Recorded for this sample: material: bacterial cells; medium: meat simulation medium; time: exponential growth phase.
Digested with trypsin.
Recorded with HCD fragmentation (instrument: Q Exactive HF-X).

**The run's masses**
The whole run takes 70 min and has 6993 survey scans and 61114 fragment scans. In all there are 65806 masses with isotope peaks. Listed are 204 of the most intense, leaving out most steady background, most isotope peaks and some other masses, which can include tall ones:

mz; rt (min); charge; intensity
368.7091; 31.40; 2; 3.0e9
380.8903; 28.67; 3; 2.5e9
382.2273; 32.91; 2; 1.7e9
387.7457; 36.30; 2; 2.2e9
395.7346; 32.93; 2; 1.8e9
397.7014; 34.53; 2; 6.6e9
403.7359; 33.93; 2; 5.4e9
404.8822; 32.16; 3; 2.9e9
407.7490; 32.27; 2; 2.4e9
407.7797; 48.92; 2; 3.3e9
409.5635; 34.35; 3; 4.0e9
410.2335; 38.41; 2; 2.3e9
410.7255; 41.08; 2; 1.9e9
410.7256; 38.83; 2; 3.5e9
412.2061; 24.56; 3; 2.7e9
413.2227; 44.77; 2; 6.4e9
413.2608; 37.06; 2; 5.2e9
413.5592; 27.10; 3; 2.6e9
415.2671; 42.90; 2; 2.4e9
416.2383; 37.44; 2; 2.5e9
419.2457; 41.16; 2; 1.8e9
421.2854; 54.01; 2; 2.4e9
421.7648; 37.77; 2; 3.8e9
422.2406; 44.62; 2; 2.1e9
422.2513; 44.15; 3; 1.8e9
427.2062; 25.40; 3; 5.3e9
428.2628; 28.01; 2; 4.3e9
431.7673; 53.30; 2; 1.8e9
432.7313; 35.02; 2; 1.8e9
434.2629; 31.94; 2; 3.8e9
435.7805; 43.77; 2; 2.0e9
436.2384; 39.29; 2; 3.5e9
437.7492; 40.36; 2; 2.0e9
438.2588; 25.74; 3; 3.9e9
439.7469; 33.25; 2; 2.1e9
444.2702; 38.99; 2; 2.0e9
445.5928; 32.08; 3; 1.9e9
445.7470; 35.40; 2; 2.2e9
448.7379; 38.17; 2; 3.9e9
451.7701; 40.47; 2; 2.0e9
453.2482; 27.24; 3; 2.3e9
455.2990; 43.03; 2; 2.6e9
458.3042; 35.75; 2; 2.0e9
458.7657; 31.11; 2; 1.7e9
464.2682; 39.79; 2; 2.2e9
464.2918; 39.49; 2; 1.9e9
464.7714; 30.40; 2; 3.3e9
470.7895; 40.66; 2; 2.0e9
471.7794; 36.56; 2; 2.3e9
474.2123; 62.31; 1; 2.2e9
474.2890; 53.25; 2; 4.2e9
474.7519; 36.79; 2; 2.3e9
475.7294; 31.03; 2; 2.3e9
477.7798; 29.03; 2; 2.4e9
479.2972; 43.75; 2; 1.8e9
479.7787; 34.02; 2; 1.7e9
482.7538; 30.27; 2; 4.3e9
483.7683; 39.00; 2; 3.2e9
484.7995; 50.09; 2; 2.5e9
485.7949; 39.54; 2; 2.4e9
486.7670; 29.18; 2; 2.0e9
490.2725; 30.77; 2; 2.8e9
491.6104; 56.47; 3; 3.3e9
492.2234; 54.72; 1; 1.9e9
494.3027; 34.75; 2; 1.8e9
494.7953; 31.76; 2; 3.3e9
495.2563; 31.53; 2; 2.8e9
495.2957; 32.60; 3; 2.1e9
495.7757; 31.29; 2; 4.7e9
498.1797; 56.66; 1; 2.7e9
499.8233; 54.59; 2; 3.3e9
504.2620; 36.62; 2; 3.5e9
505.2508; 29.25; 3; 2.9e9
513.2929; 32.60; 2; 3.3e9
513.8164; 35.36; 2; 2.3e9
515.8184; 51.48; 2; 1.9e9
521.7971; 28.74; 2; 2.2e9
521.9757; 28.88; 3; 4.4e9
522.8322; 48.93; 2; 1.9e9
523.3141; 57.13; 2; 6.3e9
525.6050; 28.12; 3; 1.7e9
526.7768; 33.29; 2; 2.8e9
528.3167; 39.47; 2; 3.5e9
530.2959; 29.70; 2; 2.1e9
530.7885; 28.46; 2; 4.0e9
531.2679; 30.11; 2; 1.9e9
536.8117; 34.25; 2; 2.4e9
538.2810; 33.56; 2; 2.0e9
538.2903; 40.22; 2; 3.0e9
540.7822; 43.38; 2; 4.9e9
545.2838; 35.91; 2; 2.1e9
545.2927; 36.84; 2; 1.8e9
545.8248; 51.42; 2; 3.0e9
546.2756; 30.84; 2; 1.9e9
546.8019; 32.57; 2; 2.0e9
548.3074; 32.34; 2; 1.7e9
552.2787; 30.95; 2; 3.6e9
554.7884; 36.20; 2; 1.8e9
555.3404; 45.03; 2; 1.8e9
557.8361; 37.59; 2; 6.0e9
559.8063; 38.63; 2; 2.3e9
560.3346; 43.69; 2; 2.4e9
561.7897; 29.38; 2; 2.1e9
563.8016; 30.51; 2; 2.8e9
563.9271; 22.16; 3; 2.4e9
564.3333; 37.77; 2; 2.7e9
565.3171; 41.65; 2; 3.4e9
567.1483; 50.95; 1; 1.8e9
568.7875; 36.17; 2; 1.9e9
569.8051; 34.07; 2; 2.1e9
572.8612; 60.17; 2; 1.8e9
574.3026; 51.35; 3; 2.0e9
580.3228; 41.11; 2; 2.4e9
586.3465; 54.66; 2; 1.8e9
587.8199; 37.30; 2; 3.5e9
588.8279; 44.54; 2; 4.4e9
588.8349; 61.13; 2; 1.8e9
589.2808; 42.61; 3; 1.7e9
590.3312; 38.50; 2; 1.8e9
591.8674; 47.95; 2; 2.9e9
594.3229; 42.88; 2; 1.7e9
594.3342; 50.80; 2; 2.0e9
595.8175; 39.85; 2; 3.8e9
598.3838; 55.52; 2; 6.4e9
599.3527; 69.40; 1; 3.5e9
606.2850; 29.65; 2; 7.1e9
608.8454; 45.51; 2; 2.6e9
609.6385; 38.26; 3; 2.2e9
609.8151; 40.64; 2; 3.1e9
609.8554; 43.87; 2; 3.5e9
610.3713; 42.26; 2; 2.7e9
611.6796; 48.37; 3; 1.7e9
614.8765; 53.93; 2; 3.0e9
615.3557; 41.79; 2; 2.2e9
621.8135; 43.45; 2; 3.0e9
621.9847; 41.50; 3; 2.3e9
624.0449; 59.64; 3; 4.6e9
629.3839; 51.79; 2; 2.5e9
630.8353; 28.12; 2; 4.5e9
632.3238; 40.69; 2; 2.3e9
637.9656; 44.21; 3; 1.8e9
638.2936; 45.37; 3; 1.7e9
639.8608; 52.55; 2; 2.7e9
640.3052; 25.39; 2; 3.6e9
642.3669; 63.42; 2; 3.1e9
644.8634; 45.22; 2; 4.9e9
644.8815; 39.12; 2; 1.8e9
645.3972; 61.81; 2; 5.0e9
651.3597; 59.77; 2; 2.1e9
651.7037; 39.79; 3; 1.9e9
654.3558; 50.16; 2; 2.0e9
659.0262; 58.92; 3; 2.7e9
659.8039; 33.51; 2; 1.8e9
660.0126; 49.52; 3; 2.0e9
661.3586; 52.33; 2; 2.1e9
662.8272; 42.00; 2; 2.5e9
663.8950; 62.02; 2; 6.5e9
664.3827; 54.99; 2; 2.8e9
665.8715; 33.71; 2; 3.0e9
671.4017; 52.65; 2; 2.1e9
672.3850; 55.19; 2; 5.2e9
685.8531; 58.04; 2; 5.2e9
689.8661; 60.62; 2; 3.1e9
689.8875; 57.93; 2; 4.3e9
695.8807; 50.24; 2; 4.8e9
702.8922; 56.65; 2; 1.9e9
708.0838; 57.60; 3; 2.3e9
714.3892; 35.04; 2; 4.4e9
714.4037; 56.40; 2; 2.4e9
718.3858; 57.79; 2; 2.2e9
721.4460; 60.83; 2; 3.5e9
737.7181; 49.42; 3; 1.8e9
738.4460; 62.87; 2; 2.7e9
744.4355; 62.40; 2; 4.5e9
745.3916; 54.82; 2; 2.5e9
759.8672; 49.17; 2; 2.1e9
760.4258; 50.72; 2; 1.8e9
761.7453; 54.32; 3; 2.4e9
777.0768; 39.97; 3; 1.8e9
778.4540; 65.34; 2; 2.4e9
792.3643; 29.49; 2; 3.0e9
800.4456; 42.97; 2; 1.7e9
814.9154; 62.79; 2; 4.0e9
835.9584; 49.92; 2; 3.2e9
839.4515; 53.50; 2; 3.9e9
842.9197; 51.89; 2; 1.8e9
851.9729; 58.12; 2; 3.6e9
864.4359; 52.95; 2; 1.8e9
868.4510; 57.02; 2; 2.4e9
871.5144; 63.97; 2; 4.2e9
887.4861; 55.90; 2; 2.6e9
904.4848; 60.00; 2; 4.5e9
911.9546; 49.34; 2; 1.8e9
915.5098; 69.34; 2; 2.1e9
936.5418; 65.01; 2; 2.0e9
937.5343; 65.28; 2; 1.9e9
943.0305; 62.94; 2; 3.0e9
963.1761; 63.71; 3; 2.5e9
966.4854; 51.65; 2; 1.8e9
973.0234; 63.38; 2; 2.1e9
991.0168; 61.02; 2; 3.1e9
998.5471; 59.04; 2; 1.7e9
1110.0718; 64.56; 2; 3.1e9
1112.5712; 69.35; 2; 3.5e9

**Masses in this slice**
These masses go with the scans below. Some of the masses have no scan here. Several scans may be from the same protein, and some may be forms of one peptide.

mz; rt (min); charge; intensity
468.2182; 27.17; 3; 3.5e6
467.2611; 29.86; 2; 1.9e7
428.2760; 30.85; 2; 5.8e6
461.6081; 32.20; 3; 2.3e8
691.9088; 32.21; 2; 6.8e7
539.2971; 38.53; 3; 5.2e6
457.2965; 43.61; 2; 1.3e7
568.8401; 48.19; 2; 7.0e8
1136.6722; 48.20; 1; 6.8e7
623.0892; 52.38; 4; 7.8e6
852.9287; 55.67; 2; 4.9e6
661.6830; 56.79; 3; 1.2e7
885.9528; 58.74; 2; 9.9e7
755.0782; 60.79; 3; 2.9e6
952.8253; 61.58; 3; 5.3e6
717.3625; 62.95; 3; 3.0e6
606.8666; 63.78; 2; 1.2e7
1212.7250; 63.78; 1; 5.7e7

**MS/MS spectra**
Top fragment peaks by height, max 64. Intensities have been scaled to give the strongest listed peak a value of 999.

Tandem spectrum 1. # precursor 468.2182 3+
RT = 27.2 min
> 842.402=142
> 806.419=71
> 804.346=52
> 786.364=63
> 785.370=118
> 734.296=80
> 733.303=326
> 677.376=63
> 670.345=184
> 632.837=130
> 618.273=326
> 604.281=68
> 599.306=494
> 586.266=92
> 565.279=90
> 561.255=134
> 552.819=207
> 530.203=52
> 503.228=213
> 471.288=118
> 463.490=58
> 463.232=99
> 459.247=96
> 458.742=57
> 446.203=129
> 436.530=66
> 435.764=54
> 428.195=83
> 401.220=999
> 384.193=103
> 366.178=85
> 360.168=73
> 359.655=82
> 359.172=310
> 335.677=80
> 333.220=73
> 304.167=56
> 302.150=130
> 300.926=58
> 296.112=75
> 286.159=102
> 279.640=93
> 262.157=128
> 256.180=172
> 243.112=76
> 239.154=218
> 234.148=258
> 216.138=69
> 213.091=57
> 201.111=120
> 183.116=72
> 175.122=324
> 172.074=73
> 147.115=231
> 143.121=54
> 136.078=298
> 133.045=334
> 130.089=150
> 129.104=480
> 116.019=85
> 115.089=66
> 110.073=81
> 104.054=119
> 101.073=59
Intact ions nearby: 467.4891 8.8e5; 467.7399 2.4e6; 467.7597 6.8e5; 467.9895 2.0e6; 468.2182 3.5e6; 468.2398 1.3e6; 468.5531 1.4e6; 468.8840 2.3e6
Annotation: y1 +R at 175.122, y2 +E at 304.167, y3 +P at 401.220, y3^2+ at 201.111, y4 +C[+57.0215] at 561.255, y5 +G at 618.273, y6 +D at 733.303, y7 +A at 804.346, b2 +VR at 256.180, b5 +PDM at 599.306, b6 +A at 670.345, b6^2+ at 335.677, b7 +D at 785.370, b8 +G at 842.402, y2-18 at 286.159, y3-17 at 384.193, b2-17 at 239.154, internal PD at 213.091, internal PDMAD at 530.203, Imm-M at 104.054, Imm-C(cam) at 133.045
Possible sequences:
* VRPDMADGC[+57.0215]PER - 0.99

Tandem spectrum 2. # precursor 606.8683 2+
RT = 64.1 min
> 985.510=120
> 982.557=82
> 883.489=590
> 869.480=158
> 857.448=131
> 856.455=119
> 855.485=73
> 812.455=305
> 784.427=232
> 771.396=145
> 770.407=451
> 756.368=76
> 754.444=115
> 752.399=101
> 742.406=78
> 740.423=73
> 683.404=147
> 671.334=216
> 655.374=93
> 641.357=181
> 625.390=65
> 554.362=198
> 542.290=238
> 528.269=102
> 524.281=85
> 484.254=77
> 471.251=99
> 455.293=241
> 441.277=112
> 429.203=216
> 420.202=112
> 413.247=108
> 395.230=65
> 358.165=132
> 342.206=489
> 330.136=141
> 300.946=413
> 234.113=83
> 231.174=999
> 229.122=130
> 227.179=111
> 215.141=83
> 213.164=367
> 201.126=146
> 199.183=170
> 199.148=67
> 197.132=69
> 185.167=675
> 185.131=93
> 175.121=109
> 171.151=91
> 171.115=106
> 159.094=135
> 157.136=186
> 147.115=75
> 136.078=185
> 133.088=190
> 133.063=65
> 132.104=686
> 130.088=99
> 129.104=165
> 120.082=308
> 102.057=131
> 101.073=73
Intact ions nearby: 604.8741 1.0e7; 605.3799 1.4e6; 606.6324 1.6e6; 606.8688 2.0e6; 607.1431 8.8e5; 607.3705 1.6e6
Annotation: y1 +I at 132.104, y2 +V at 231.174, b2 +LV at 213.164, b3 +E at 342.206, b4 +I at 455.293, b5 +V at 554.362, b6 +E at 683.404, b7 +E at 812.455, b8 +A at 883.489, b9 +V at 982.557, y6-18 at 641.357, y7-18 at 740.423, a2 at 185.167, internal AV at 171.115, internal VV-28 at 171.151, internal VV at 199.148, internal VE-28 at 201.126, internal VE at 229.122, internal EEA at 330.136, internal VEE at 358.165, internal VEEA at 429.203, internal VEIV at 441.277, internal EIVE at 471.251, Imm-E at 102.057
Possible sequences:
* LVEIVEEAVVI - 0.99

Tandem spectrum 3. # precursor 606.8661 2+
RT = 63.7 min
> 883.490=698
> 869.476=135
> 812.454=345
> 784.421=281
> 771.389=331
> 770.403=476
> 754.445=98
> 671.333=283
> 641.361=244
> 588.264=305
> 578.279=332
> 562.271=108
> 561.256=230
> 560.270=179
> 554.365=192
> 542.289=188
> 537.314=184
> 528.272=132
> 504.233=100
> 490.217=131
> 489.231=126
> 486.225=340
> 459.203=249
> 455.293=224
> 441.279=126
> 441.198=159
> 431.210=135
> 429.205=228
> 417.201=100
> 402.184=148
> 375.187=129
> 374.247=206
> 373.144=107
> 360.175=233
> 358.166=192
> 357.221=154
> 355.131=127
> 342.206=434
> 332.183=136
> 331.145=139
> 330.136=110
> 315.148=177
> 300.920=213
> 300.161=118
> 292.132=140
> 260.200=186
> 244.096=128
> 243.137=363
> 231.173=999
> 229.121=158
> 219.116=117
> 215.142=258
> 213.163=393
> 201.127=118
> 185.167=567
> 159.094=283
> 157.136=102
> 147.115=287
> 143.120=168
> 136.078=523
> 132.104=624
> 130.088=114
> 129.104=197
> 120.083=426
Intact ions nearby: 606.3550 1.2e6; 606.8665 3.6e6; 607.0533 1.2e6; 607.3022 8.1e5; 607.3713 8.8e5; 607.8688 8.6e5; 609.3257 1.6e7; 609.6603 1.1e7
Same precursor as scan 2 and at about the same time. Shared peaks include scan 2's b2, b3, b4, b5, b7, b8, y1 and y2.
Annotation: y1 +I at 132.104, y2 +V at 231.173, b2 +LV at 213.163, b3 +E at 342.206, b4 +I at 455.293, b5 +V at 554.365, b7 +EE at 812.454, b8 +A at 883.490, y6-18 at 641.361, a2 at 185.167, internal EAV at 300.161, internal EEA at 330.136, internal VEE at 358.166, internal VEEA at 429.205, internal VEIV at 441.279
Possible sequences:
* LVEIVEEAVVI - 0.99

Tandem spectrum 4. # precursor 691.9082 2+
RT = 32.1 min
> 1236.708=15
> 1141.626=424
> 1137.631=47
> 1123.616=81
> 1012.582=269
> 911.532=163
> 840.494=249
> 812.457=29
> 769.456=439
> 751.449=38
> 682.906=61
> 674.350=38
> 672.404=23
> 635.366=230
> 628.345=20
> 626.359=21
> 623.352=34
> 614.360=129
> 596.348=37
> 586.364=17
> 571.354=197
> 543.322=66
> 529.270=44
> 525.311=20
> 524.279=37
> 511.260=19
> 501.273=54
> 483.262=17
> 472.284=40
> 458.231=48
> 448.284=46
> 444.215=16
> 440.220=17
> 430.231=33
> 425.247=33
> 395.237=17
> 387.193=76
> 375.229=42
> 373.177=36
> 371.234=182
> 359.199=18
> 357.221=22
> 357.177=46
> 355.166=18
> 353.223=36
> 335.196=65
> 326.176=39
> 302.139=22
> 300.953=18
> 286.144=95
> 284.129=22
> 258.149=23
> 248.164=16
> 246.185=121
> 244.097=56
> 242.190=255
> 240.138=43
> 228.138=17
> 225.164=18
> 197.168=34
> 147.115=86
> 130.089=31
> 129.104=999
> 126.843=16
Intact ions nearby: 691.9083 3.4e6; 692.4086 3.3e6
Annotation: y1 +K at 147.115, y2 +V at 246.185, y3 +E at 375.229, y5 +PV at 571.354, y6 +T at 672.404, y7 +P at 769.456, y8 +A at 840.494, y9 +A at 911.532, y10 +T at 1012.582, y11 +E at 1141.626, y12^2+ +K at 635.366, b2 +IK at 242.190, b3 +E at 371.234, b4 +T at 472.284, b5 +A at 543.322, b6 +A at 614.360, b8 +PT at 812.457, b11 +PVE at 1137.631, b12 +V at 1236.708, y1-18 at 129.104, y1-17 at 130.089, y3-18 at 357.221, y7-18 at 751.449, y11-18 at 1123.616, y12-18^2+ at 626.359, b2-17 at 225.164, b3-18 at 353.223, b5-18 at 525.311, b6-18 at 596.348, a6 at 586.364, parent-18^2+ at 682.906, internal AAP at 240.138, internal KE at 258.149, internal ETA-18 at 284.129, internal ETA at 302.139, internal PVE at 326.176, internal KET at 359.199, internal ETAA at 373.177, internal PTPV at 395.237, internal PVEV at 425.247, internal PTPVE at 524.279, internal PTPVEV at 623.352
Possible sequences:
* IKETAAPTPVEVK - 0.99

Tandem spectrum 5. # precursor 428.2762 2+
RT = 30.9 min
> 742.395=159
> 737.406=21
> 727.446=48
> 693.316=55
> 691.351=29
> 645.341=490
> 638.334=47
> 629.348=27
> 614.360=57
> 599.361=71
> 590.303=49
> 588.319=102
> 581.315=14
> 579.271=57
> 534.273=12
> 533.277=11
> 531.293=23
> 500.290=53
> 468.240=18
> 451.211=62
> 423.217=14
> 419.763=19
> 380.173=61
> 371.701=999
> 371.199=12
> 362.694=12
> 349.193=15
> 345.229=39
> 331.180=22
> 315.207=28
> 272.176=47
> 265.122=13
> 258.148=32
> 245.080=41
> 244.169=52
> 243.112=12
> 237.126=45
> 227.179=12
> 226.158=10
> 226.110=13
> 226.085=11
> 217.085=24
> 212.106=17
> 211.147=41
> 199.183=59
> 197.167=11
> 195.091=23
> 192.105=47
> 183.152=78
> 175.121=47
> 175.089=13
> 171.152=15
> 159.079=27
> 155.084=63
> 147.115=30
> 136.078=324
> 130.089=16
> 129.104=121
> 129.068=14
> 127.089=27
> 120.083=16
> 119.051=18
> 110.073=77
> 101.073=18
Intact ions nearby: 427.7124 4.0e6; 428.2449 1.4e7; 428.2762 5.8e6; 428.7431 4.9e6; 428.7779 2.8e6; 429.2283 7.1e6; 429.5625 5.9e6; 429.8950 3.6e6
Annotation: y1 +K at 147.115, y2 +P at 244.169, y3 +A at 315.207, y6 +AID at 614.360, y7 +L at 727.446, y1-18 at 129.104, y1-17 at 130.089, y2-18 at 226.158, parent-17^2+ at 419.763
Possible sequences:
* KLAIDAPK - 0.90

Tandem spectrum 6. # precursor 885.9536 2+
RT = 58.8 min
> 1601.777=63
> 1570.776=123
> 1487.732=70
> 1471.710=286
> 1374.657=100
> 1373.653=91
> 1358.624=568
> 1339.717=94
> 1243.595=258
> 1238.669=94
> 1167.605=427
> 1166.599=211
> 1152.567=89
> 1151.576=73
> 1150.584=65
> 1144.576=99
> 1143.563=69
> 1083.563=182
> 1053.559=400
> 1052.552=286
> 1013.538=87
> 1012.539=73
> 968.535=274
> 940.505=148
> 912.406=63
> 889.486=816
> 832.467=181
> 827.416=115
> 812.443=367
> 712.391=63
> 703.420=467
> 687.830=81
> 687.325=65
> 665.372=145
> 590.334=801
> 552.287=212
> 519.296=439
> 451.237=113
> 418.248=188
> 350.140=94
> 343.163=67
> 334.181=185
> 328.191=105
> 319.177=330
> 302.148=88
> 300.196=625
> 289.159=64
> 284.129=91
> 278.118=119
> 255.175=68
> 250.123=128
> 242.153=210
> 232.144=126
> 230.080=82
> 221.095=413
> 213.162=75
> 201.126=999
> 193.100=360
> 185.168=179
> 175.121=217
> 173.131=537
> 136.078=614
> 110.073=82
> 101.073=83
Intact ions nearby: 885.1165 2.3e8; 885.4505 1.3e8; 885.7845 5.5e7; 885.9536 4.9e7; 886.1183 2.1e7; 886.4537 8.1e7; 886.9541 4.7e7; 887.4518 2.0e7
Annotation: y1 +R at 175.121, y3 +FE at 451.237, y4 +T at 552.287, y5 +L at 665.372, y6 +F at 812.443, y8 +GV at 968.535, y9 +D at 1083.563, y10 +C[+57.0215] at 1243.595, y11 +D at 1358.624, y12 +I at 1471.710, y13 +V at 1570.776, b2 +TV at 201.126, b3 +V at 300.196, a2 at 173.131, internal VID at 328.191
Possible sequences:
* TVVIDC[+57.0215]DGVFLTFER - 0.99
Apparently also in the isolation window: GYIQTLQHAMNDLNYGEIATVSGR [z=3] - b2 at 221.095, y2 at 232.144, y3 at 319.177, b3 at 334.181, y4 at 418.248, y5 at 519.296, y6 at 590.334, y7 at 703.420, y8 at 832.467, y9 at 889.486, b9 at 1012.539, y10 at 1052.552, y11 at 1166.599

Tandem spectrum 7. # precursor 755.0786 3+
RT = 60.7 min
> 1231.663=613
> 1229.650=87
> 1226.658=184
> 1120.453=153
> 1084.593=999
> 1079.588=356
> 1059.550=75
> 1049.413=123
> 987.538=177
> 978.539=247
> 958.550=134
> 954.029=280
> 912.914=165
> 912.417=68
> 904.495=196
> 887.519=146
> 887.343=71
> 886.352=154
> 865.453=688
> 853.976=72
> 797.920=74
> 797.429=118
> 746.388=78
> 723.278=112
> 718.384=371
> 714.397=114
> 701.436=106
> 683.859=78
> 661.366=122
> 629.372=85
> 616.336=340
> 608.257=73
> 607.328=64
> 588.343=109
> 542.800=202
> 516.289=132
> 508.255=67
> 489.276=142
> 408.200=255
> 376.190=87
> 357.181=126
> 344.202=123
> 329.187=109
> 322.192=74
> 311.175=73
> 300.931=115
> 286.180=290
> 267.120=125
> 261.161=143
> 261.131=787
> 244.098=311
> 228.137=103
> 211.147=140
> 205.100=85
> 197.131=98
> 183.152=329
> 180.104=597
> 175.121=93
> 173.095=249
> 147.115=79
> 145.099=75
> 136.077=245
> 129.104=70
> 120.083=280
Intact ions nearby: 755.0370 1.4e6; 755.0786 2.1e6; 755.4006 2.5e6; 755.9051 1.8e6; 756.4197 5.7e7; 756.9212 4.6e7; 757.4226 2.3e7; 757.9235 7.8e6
Annotation: y1 +R at 175.121, y9 at 1059.550, y11 +GI at 1229.650, y12^2+ +H at 683.859, y15^2+ +GGL at 797.429, y16^2+ +I at 853.976, y17^2+ +T at 904.495, y18^2+ +V at 954.029, b3 +GDA at 244.098, b4 +I at 357.181, b20^2+ at 987.538, b20-18^2+ at 978.539, a4 at 329.187
Possible sequences:
* GDAIVTIGGLHGIVDEVVEVDR - 0.90

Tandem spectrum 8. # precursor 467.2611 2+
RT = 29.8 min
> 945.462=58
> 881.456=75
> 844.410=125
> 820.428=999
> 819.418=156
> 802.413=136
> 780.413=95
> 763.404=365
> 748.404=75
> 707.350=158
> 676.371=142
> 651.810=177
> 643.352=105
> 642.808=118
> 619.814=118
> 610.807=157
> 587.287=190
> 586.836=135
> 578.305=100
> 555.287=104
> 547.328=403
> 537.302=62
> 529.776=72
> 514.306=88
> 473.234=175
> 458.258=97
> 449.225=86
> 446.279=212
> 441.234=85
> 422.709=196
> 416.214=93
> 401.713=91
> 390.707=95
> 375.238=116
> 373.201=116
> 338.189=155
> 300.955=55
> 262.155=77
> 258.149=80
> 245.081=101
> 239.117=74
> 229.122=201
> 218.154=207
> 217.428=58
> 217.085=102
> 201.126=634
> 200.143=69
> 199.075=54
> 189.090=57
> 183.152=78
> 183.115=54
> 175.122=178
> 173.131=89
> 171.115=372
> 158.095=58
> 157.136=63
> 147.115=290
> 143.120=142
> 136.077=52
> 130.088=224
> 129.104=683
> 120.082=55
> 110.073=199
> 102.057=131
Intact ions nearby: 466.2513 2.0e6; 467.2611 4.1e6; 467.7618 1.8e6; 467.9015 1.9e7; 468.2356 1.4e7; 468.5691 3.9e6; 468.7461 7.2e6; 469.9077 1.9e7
Annotation: y1 +R at 175.122, y2 +S at 262.155, y3 +L at 375.238, y4 +A at 446.279, y5 +T at 547.328, y6 +E at 676.371, y7 +S at 763.404, y8 +G at 820.428, b2 +IG at 171.115, b3 +S at 258.149, y1-17 at 158.095, y7-18^2+ at 373.201, y8-18 at 802.413, y8-18^2+ at 401.713, a2 at 143.120, parent-18^2+ at 458.258, Imm-E at 102.057
Possible sequences:
* IGSETALSR - 0.99
Apparently also in the isolation window: VEDLTHEGM[+15.9949]GVAK [z=3] - y1 at 147.115, y2 at 218.154, b2 at 229.122, y6 at 578.305, y7 at 707.350, y8 at 844.410, y9 at 945.462

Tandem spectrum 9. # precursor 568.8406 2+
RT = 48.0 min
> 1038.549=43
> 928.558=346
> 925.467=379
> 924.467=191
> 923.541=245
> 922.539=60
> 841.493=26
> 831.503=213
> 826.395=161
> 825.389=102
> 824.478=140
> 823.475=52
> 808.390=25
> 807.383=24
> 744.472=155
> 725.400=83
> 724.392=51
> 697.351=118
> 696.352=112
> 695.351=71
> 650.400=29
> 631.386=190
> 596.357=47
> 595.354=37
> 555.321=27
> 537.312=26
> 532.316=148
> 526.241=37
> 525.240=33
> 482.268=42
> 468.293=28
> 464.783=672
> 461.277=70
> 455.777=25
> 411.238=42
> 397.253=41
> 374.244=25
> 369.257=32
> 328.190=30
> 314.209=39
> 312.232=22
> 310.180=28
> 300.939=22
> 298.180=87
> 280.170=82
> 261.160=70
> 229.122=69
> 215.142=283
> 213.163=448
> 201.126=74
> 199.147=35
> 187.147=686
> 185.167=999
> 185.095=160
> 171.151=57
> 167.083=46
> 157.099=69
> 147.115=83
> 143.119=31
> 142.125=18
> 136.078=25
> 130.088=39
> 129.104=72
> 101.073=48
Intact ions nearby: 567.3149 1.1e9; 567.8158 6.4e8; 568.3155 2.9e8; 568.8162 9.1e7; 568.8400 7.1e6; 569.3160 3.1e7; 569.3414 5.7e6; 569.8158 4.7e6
Annotation: y1 +K at 147.115, y2 +Y at 310.180, y4 +AT at 482.268, y5 +I at 595.354, y5^2+ at 298.180, y6 +E at 724.392, y7 +V at 823.475, y8 +V at 922.539, b2 +TI at 215.142, b3 +V at 314.209, y1-18 at 129.104, y1-17 at 130.088, a2 at 187.147, Imm-Y at 136.078
Possible sequences:
* TIVVEIATYK - 0.99

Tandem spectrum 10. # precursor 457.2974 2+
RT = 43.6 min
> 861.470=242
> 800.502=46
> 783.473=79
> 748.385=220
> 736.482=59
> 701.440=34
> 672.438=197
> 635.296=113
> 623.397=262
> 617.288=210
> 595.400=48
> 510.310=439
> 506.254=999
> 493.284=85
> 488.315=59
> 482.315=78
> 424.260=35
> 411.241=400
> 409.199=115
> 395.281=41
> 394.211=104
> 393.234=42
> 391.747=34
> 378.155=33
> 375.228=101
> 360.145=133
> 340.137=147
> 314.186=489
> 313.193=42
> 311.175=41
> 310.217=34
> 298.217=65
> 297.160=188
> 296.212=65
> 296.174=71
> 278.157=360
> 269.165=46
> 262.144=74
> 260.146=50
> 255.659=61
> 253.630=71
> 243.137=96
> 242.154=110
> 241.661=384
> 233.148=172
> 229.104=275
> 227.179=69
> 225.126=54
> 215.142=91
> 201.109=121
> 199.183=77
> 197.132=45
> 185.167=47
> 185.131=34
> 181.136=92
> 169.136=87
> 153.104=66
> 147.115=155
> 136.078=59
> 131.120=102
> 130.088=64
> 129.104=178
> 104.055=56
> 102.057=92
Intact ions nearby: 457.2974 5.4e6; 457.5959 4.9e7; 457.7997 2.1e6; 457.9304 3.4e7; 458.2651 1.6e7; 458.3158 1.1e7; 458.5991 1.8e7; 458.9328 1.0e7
Annotation: y1 +K at 147.115, y2 +D at 262.144, y3 +L at 375.228, y4 +I at 488.315, y6 +AI at 672.438, y7 +Q at 800.502, b2 +IQ at 242.154, b3 +A at 313.193, y1-18 at 129.104, y1-17 at 130.088, y7-17 at 783.473, y7-18^2+ at 391.747, b2-17 at 225.126
Possible sequences:
* IQAIILDK - 0.90
Apparently also in the isolation window: KANPVILEPMMK [z=3] - y2 at 278.157, b3 at 314.186, y3 at 409.199, b4 at 411.241, y4 at 506.254, b5 at 510.310, b6 at 623.397, y5 at 635.296, b7 at 736.482, y6 at 748.385, y7 at 861.470

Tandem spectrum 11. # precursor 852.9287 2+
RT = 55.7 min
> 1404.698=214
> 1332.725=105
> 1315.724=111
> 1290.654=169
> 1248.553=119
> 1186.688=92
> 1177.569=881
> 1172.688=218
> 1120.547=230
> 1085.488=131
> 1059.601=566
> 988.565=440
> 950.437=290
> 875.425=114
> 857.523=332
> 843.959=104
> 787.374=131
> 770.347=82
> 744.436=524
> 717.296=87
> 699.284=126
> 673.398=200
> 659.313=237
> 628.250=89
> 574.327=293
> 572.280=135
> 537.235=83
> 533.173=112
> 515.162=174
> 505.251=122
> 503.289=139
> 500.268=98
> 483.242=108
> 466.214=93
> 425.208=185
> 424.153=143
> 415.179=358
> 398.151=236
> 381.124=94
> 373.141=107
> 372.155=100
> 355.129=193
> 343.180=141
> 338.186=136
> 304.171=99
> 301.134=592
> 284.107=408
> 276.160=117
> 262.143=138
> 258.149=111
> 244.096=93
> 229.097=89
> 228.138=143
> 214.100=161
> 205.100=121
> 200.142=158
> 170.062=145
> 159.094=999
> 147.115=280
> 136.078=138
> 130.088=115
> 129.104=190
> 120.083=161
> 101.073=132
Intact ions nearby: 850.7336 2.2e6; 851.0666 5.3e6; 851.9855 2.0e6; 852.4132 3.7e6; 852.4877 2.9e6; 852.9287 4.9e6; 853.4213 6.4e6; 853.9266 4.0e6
Annotation: y1 +K at 147.115, y4 +DQI at 503.289, y5 +A at 574.327, y6 +V at 673.398, y7 +A at 744.436, y8 +I at 857.523, y9 +M at 988.565, y10 +A at 1059.601, y11 +L at 1172.688, y12 +C[+57.0215] at 1332.725, b3 +EDQ at 373.141, b4 +C[+57.0215] at 533.173, b6 +LA at 717.296, y1-18 at 129.104, y1-17 at 130.088, b3-18 at 355.129, b4-18 at 515.162, b5-18 at 628.250, b6-18 at 699.284, Imm-Q at 101.073
Possible sequences:
* EDQC[+57.0215]LAMIAVADQIK - 0.99
Apparently also in the isolation window: WNNLGGLYQSFYDK [z=2] - y2 at 262.143, b2 at 301.134, b3 at 415.179, y3 at 425.208, y4 at 572.280, y5 at 659.313, y6 at 787.374, y7 at 950.437, y9 at 1120.547, y10 at 1177.569, y11 at 1290.654, y12 at 1404.698

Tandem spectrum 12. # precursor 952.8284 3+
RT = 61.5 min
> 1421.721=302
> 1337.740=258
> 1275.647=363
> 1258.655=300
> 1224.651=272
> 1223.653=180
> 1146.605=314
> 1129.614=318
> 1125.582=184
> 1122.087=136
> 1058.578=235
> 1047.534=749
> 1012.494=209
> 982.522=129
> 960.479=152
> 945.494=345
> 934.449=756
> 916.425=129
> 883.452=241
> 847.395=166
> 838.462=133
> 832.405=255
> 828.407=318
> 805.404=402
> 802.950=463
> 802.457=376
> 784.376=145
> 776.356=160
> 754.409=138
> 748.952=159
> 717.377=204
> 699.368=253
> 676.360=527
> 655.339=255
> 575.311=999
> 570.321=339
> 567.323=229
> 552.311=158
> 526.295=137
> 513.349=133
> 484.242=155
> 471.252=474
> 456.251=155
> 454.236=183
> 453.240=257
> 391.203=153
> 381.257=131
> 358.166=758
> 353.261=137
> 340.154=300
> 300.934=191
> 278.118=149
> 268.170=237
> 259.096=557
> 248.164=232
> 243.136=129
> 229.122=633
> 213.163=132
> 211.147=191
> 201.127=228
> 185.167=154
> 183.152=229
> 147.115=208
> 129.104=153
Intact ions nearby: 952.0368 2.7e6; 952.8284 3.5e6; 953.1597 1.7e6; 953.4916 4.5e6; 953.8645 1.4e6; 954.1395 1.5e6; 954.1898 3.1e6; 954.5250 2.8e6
Annotation: y1 +K at 147.115, y2 +T at 248.164, y5 +PTE at 575.311, y6 +T at 676.360, y7 +E at 805.404, y8 +E at 934.449, y9 +I at 1047.534, y10 +V at 1146.605, y11 +E at 1275.647, b2 +EE at 259.096, b3 +V at 358.166, b4 +L at 471.252, b5 +V at 570.321, b6 +E at 699.368, b7 +E at 828.407, b10 +PTV at 1125.582, b11 +V at 1224.651, y1-18 at 129.104, b3-18 at 340.154, b4-18 at 453.240, b5-18 at 552.311, internal VL-28 at 185.167, internal TV at 201.127, internal VL at 213.163, internal EV at 229.122, internal IE at 243.136, internal PTVVE at 526.295, internal PTVVEE at 655.339
Possible sequences:
* EEVLVEEPTVVEEVEVIEETPTETK - 0.90
Apparently also in the isolation window: APDSLYEAIIDWQQQK [z=2] - y5 at 717.377, b7 at 776.356, y6 at 832.405, b8 at 847.395, y7 at 945.494, b9 at 960.479, y8 at 1058.578, y9 at 1129.614, y10 at 1258.655, y11 at 1421.721

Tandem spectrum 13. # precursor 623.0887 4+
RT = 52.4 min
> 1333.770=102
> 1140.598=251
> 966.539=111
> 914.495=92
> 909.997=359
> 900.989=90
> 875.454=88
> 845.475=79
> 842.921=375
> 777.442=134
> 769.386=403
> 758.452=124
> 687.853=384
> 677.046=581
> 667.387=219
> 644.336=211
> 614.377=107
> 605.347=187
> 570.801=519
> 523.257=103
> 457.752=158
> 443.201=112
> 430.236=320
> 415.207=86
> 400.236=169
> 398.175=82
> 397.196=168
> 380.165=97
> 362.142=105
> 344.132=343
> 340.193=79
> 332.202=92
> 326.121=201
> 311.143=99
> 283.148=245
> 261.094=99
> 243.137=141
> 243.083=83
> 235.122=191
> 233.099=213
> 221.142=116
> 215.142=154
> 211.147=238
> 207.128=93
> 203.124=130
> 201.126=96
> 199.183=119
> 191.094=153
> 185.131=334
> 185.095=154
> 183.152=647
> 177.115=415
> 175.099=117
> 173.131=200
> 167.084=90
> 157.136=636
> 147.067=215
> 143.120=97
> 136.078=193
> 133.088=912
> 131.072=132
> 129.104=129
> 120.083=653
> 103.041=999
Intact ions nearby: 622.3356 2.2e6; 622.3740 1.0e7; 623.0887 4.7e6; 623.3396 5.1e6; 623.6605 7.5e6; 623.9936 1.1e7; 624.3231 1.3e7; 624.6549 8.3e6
Annotation: y4 at 430.236, y7 +SIK at 758.452, y12 at 1333.770, y12^2+ at 667.387, y15^2+ +EVQ at 845.475, y16^2+ +E at 909.997, y17^2+ +I at 966.539, y18^3+ +P at 677.046, b2 +EM at 261.094, b3 +T at 362.142, y1-18 at 129.104, y16-18^2+ at 900.989, b2-18 at 243.083, b3-18 at 344.132, b4-18 at 443.201, a2 at 233.099, internal PIE at 340.193
Possible sequences:
* EMTVPIEEVQPHDLLSIKPGEK - 0.90

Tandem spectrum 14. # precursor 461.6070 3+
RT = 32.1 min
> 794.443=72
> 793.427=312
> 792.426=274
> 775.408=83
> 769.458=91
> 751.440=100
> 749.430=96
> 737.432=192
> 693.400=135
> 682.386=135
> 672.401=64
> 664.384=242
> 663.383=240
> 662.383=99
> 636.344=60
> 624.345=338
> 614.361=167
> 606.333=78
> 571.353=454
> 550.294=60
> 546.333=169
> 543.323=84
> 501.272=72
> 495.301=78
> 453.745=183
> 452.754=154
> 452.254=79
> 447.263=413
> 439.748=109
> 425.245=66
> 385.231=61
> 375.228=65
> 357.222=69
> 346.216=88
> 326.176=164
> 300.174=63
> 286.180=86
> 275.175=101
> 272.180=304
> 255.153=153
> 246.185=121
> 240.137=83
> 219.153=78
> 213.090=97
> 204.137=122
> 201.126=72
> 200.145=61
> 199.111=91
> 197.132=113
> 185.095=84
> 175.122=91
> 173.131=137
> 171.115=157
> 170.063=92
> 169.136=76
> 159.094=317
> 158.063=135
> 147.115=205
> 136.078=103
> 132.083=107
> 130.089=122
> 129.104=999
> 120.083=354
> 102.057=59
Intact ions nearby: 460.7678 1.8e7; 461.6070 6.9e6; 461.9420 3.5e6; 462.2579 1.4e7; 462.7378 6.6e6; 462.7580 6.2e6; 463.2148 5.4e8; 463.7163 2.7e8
Same neutral mass as scan 4, at another charge and at about the same time. Recurring here: scan 4's b5, b6, y1, y2, y3, y5, y6 and y7.
Annotation: y1 +K at 147.115, y2 +V at 246.185, y3 +E at 375.228, y5 +PV at 571.353, y5^2+ at 286.180, y6 +T at 672.401, y7 +P at 769.458, y7^2+ at 385.231, b5 at 543.323, b6 +A at 614.361, y1-18 at 129.104, y1-17 at 130.089, y3-18 at 357.222, y7-18 at 751.440, y9-18^2+ at 447.263, b7-18 at 693.400, b8-18 at 794.443, internal AAP at 240.137, internal PVE at 326.176, internal PVEV at 425.245, Imm-E at 102.057
Possible sequences:
* IKETAAPTPVEVK - 0.99

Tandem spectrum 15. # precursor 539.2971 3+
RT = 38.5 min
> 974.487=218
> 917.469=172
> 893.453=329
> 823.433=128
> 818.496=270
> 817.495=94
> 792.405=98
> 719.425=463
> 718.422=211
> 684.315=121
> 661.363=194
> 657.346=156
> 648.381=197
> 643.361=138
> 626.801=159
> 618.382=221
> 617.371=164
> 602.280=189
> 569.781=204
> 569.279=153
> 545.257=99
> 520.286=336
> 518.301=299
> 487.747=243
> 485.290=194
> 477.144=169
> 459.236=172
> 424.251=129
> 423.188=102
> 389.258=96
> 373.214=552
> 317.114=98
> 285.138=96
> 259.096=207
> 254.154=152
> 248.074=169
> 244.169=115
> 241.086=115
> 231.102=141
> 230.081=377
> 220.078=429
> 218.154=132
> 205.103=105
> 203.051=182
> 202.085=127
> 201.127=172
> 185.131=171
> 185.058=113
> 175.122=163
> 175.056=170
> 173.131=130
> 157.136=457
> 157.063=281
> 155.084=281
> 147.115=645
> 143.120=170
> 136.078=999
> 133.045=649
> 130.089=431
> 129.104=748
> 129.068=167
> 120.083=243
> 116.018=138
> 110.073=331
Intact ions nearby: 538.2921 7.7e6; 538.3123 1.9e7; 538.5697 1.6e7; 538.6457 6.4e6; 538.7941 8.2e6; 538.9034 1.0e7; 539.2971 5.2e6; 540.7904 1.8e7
Annotation: none
Possible sequences: no reliable match

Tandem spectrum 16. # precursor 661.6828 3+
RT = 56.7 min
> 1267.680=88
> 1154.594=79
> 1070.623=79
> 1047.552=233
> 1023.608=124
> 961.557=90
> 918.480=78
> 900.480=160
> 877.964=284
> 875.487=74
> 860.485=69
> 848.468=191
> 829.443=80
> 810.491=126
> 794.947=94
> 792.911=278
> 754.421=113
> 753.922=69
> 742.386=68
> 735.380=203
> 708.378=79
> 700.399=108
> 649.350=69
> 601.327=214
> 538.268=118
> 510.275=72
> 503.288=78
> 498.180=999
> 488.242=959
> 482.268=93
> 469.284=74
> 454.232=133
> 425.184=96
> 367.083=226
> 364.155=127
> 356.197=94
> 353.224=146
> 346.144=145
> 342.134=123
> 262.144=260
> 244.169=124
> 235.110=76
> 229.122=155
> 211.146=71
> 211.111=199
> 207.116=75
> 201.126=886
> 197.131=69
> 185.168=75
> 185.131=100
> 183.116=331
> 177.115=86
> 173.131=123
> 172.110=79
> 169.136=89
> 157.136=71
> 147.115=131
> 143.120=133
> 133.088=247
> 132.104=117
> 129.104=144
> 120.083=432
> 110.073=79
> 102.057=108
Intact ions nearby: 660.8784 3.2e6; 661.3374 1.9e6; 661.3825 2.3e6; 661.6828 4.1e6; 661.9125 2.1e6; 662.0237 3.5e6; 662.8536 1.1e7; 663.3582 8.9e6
Annotation: y1 +K at 147.115, y2 +D at 262.144, y4 +PE at 488.242, y5 +L at 601.327, y6 +V at 700.399, y7 +E at 829.443, y8 +A at 900.480, y9 +F at 1047.552, y11^2+ +HI at 649.350, y13^2+ +AD at 742.386, y14^2+ +T at 792.911, y16^2+ +GL at 877.964, b2 +EV at 229.122, b11 at 1154.594, y1-18 at 129.104, b2-18 at 211.111, b5-18 at 482.268, b9-18 at 918.480, a1 at 102.057, a2 at 201.126, internal LP at 211.146, internal PED at 342.134, internal TADH at 425.184, Imm-H at 110.073, Imm-F at 120.083
Possible sequences:
* EVGLTADHIFAEVLPEDK - 0.99

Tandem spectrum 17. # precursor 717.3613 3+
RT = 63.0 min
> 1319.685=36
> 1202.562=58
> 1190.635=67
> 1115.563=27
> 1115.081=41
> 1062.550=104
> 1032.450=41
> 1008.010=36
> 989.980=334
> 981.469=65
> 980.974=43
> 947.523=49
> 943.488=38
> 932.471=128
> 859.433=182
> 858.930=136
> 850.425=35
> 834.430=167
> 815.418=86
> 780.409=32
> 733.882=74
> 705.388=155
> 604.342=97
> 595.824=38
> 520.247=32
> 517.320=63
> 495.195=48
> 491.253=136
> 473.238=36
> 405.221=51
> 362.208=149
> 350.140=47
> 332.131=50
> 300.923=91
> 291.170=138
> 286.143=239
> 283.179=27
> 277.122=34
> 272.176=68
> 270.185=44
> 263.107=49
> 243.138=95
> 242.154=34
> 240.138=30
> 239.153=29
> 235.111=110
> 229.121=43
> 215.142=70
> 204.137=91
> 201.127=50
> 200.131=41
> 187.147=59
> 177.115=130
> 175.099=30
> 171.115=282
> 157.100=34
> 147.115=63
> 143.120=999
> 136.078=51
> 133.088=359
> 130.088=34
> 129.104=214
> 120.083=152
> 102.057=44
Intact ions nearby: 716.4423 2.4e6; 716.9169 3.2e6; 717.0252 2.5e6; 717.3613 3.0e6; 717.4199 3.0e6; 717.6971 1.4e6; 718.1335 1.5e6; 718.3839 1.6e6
Annotation: y1 +K at 147.115, y2 +G at 204.137, y3 +S at 291.170, y4 +A at 362.208, y5 +E at 491.253, y6 +L at 604.342, y7 +T at 705.388, y8 +E at 834.430, y9 +I at 947.523, y10 +D at 1062.550, y11 +K at 1190.635, y11^2+ at 595.824, y12 +E at 1319.685, y13^2+ +F at 733.882, y14^2+ +Y at 815.418, y15^2+ +S at 858.930, y16^2+ +F at 932.471, y17^2+ +D at 989.980, b2 +GI at 171.115, b3 +D at 286.143, b5 +FS at 520.247, b10 at 1202.562, y1-18 at 129.104, y1-17 at 130.088, y5-18 at 473.238, y15-17^2+ at 850.425, y17-18^2+ at 980.974, y17-17^2+ at 981.469, a2 at 143.120, internal TL-28 at 187.147, internal ID-28 at 201.127, internal TL at 215.142, internal ID at 229.121, internal FS at 235.111, internal IE at 243.138, internal DF at 263.107, internal FE at 277.122, internal DFS-18 at 332.131, internal DFS at 350.140, internal FEK at 405.221, Imm-E at 102.057, Imm-F at 120.083, Imm-Y at 136.078, y15^2+ isotope at 859.433
Possible sequences:
* GIDFSYFEKDIETLEASGK picked at isotope +1 - 0.99

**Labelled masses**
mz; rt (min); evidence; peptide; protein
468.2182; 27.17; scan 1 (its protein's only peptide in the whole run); VRPDMADGC[+57.0215]PER; Topology modulation protein (A0A2R7ZY53) (rests on one peptide)
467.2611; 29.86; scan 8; IGSETALSR; P-type Cu(+) transporter (A0A7Z8G5A6)
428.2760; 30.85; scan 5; KLAIDAPK; P-type Cu(+) transporter (A0A7Z8G5A6)
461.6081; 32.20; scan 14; IKETAAPTPVEVK; yajC
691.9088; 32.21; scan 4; IKETAAPTPVEVK; yajC
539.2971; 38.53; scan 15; unassigned; -
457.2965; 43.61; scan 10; IQAIILDK; P-type Cu(+) transporter (A0A7Z8G5A6)
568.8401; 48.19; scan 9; TIVVEIATYK; rpsQ
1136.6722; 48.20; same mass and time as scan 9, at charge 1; TIVVEIATYK; rpsQ
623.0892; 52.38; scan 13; EMTVPIEEVQPHDLLSIKPGEK; P-type Cu(+) transporter (A0A7Z8G5A6)
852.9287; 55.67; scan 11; EDQC[+57.0215]LAMIAVADQIK; P-type Cu(+) transporter (A0A7Z8G5A6)
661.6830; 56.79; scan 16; EVGLTADHIFAEVLPEDK; P-type Cu(+) transporter (A0A7Z8G5A6)
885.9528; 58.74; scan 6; TVVIDC[+57.0215]DGVFLTFER; yajC
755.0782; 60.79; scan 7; GDAIVTIGGLHGIVDEVVEVDR; yajC
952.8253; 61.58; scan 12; EEVLVEEPTVVEEVEVIEETPTETK; yajC
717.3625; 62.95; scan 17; GIDFSYFEKDIETLEASGK picked at isotope +1; P-type Cu(+) transporter (A0A7Z8G5A6)
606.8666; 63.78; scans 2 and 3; LVEIVEEAVVI; rpsQ
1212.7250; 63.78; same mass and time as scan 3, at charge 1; LVEIVEEAVVI; rpsQ

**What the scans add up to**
- Scans 2, 3 and 9: 2 peptides of Small ribosomal subunit protein uS17 (rpsQ, A0A2R7ZTT8). These scans cover residues 23-32 and 78-88 of its 88 residues.
- Scans 4, 6, 7, 12 and 14: 4 peptides of Preprotein translocase subunit YajC (yajC, A0A2R8A1H0). These scans cover residues 42-78 and 84-121 of its 121 residues.
- Scans 5, 8, 10, 11, 13, 16 and 17: 7 peptides of P-type Cu(+) transporter (CKN69_03950, A0A7Z8G5A6). These scans cover residues 241-262, 314-322, 423-430, 481-488, 521-539, 547-561 and 595-612 of its 736 residues.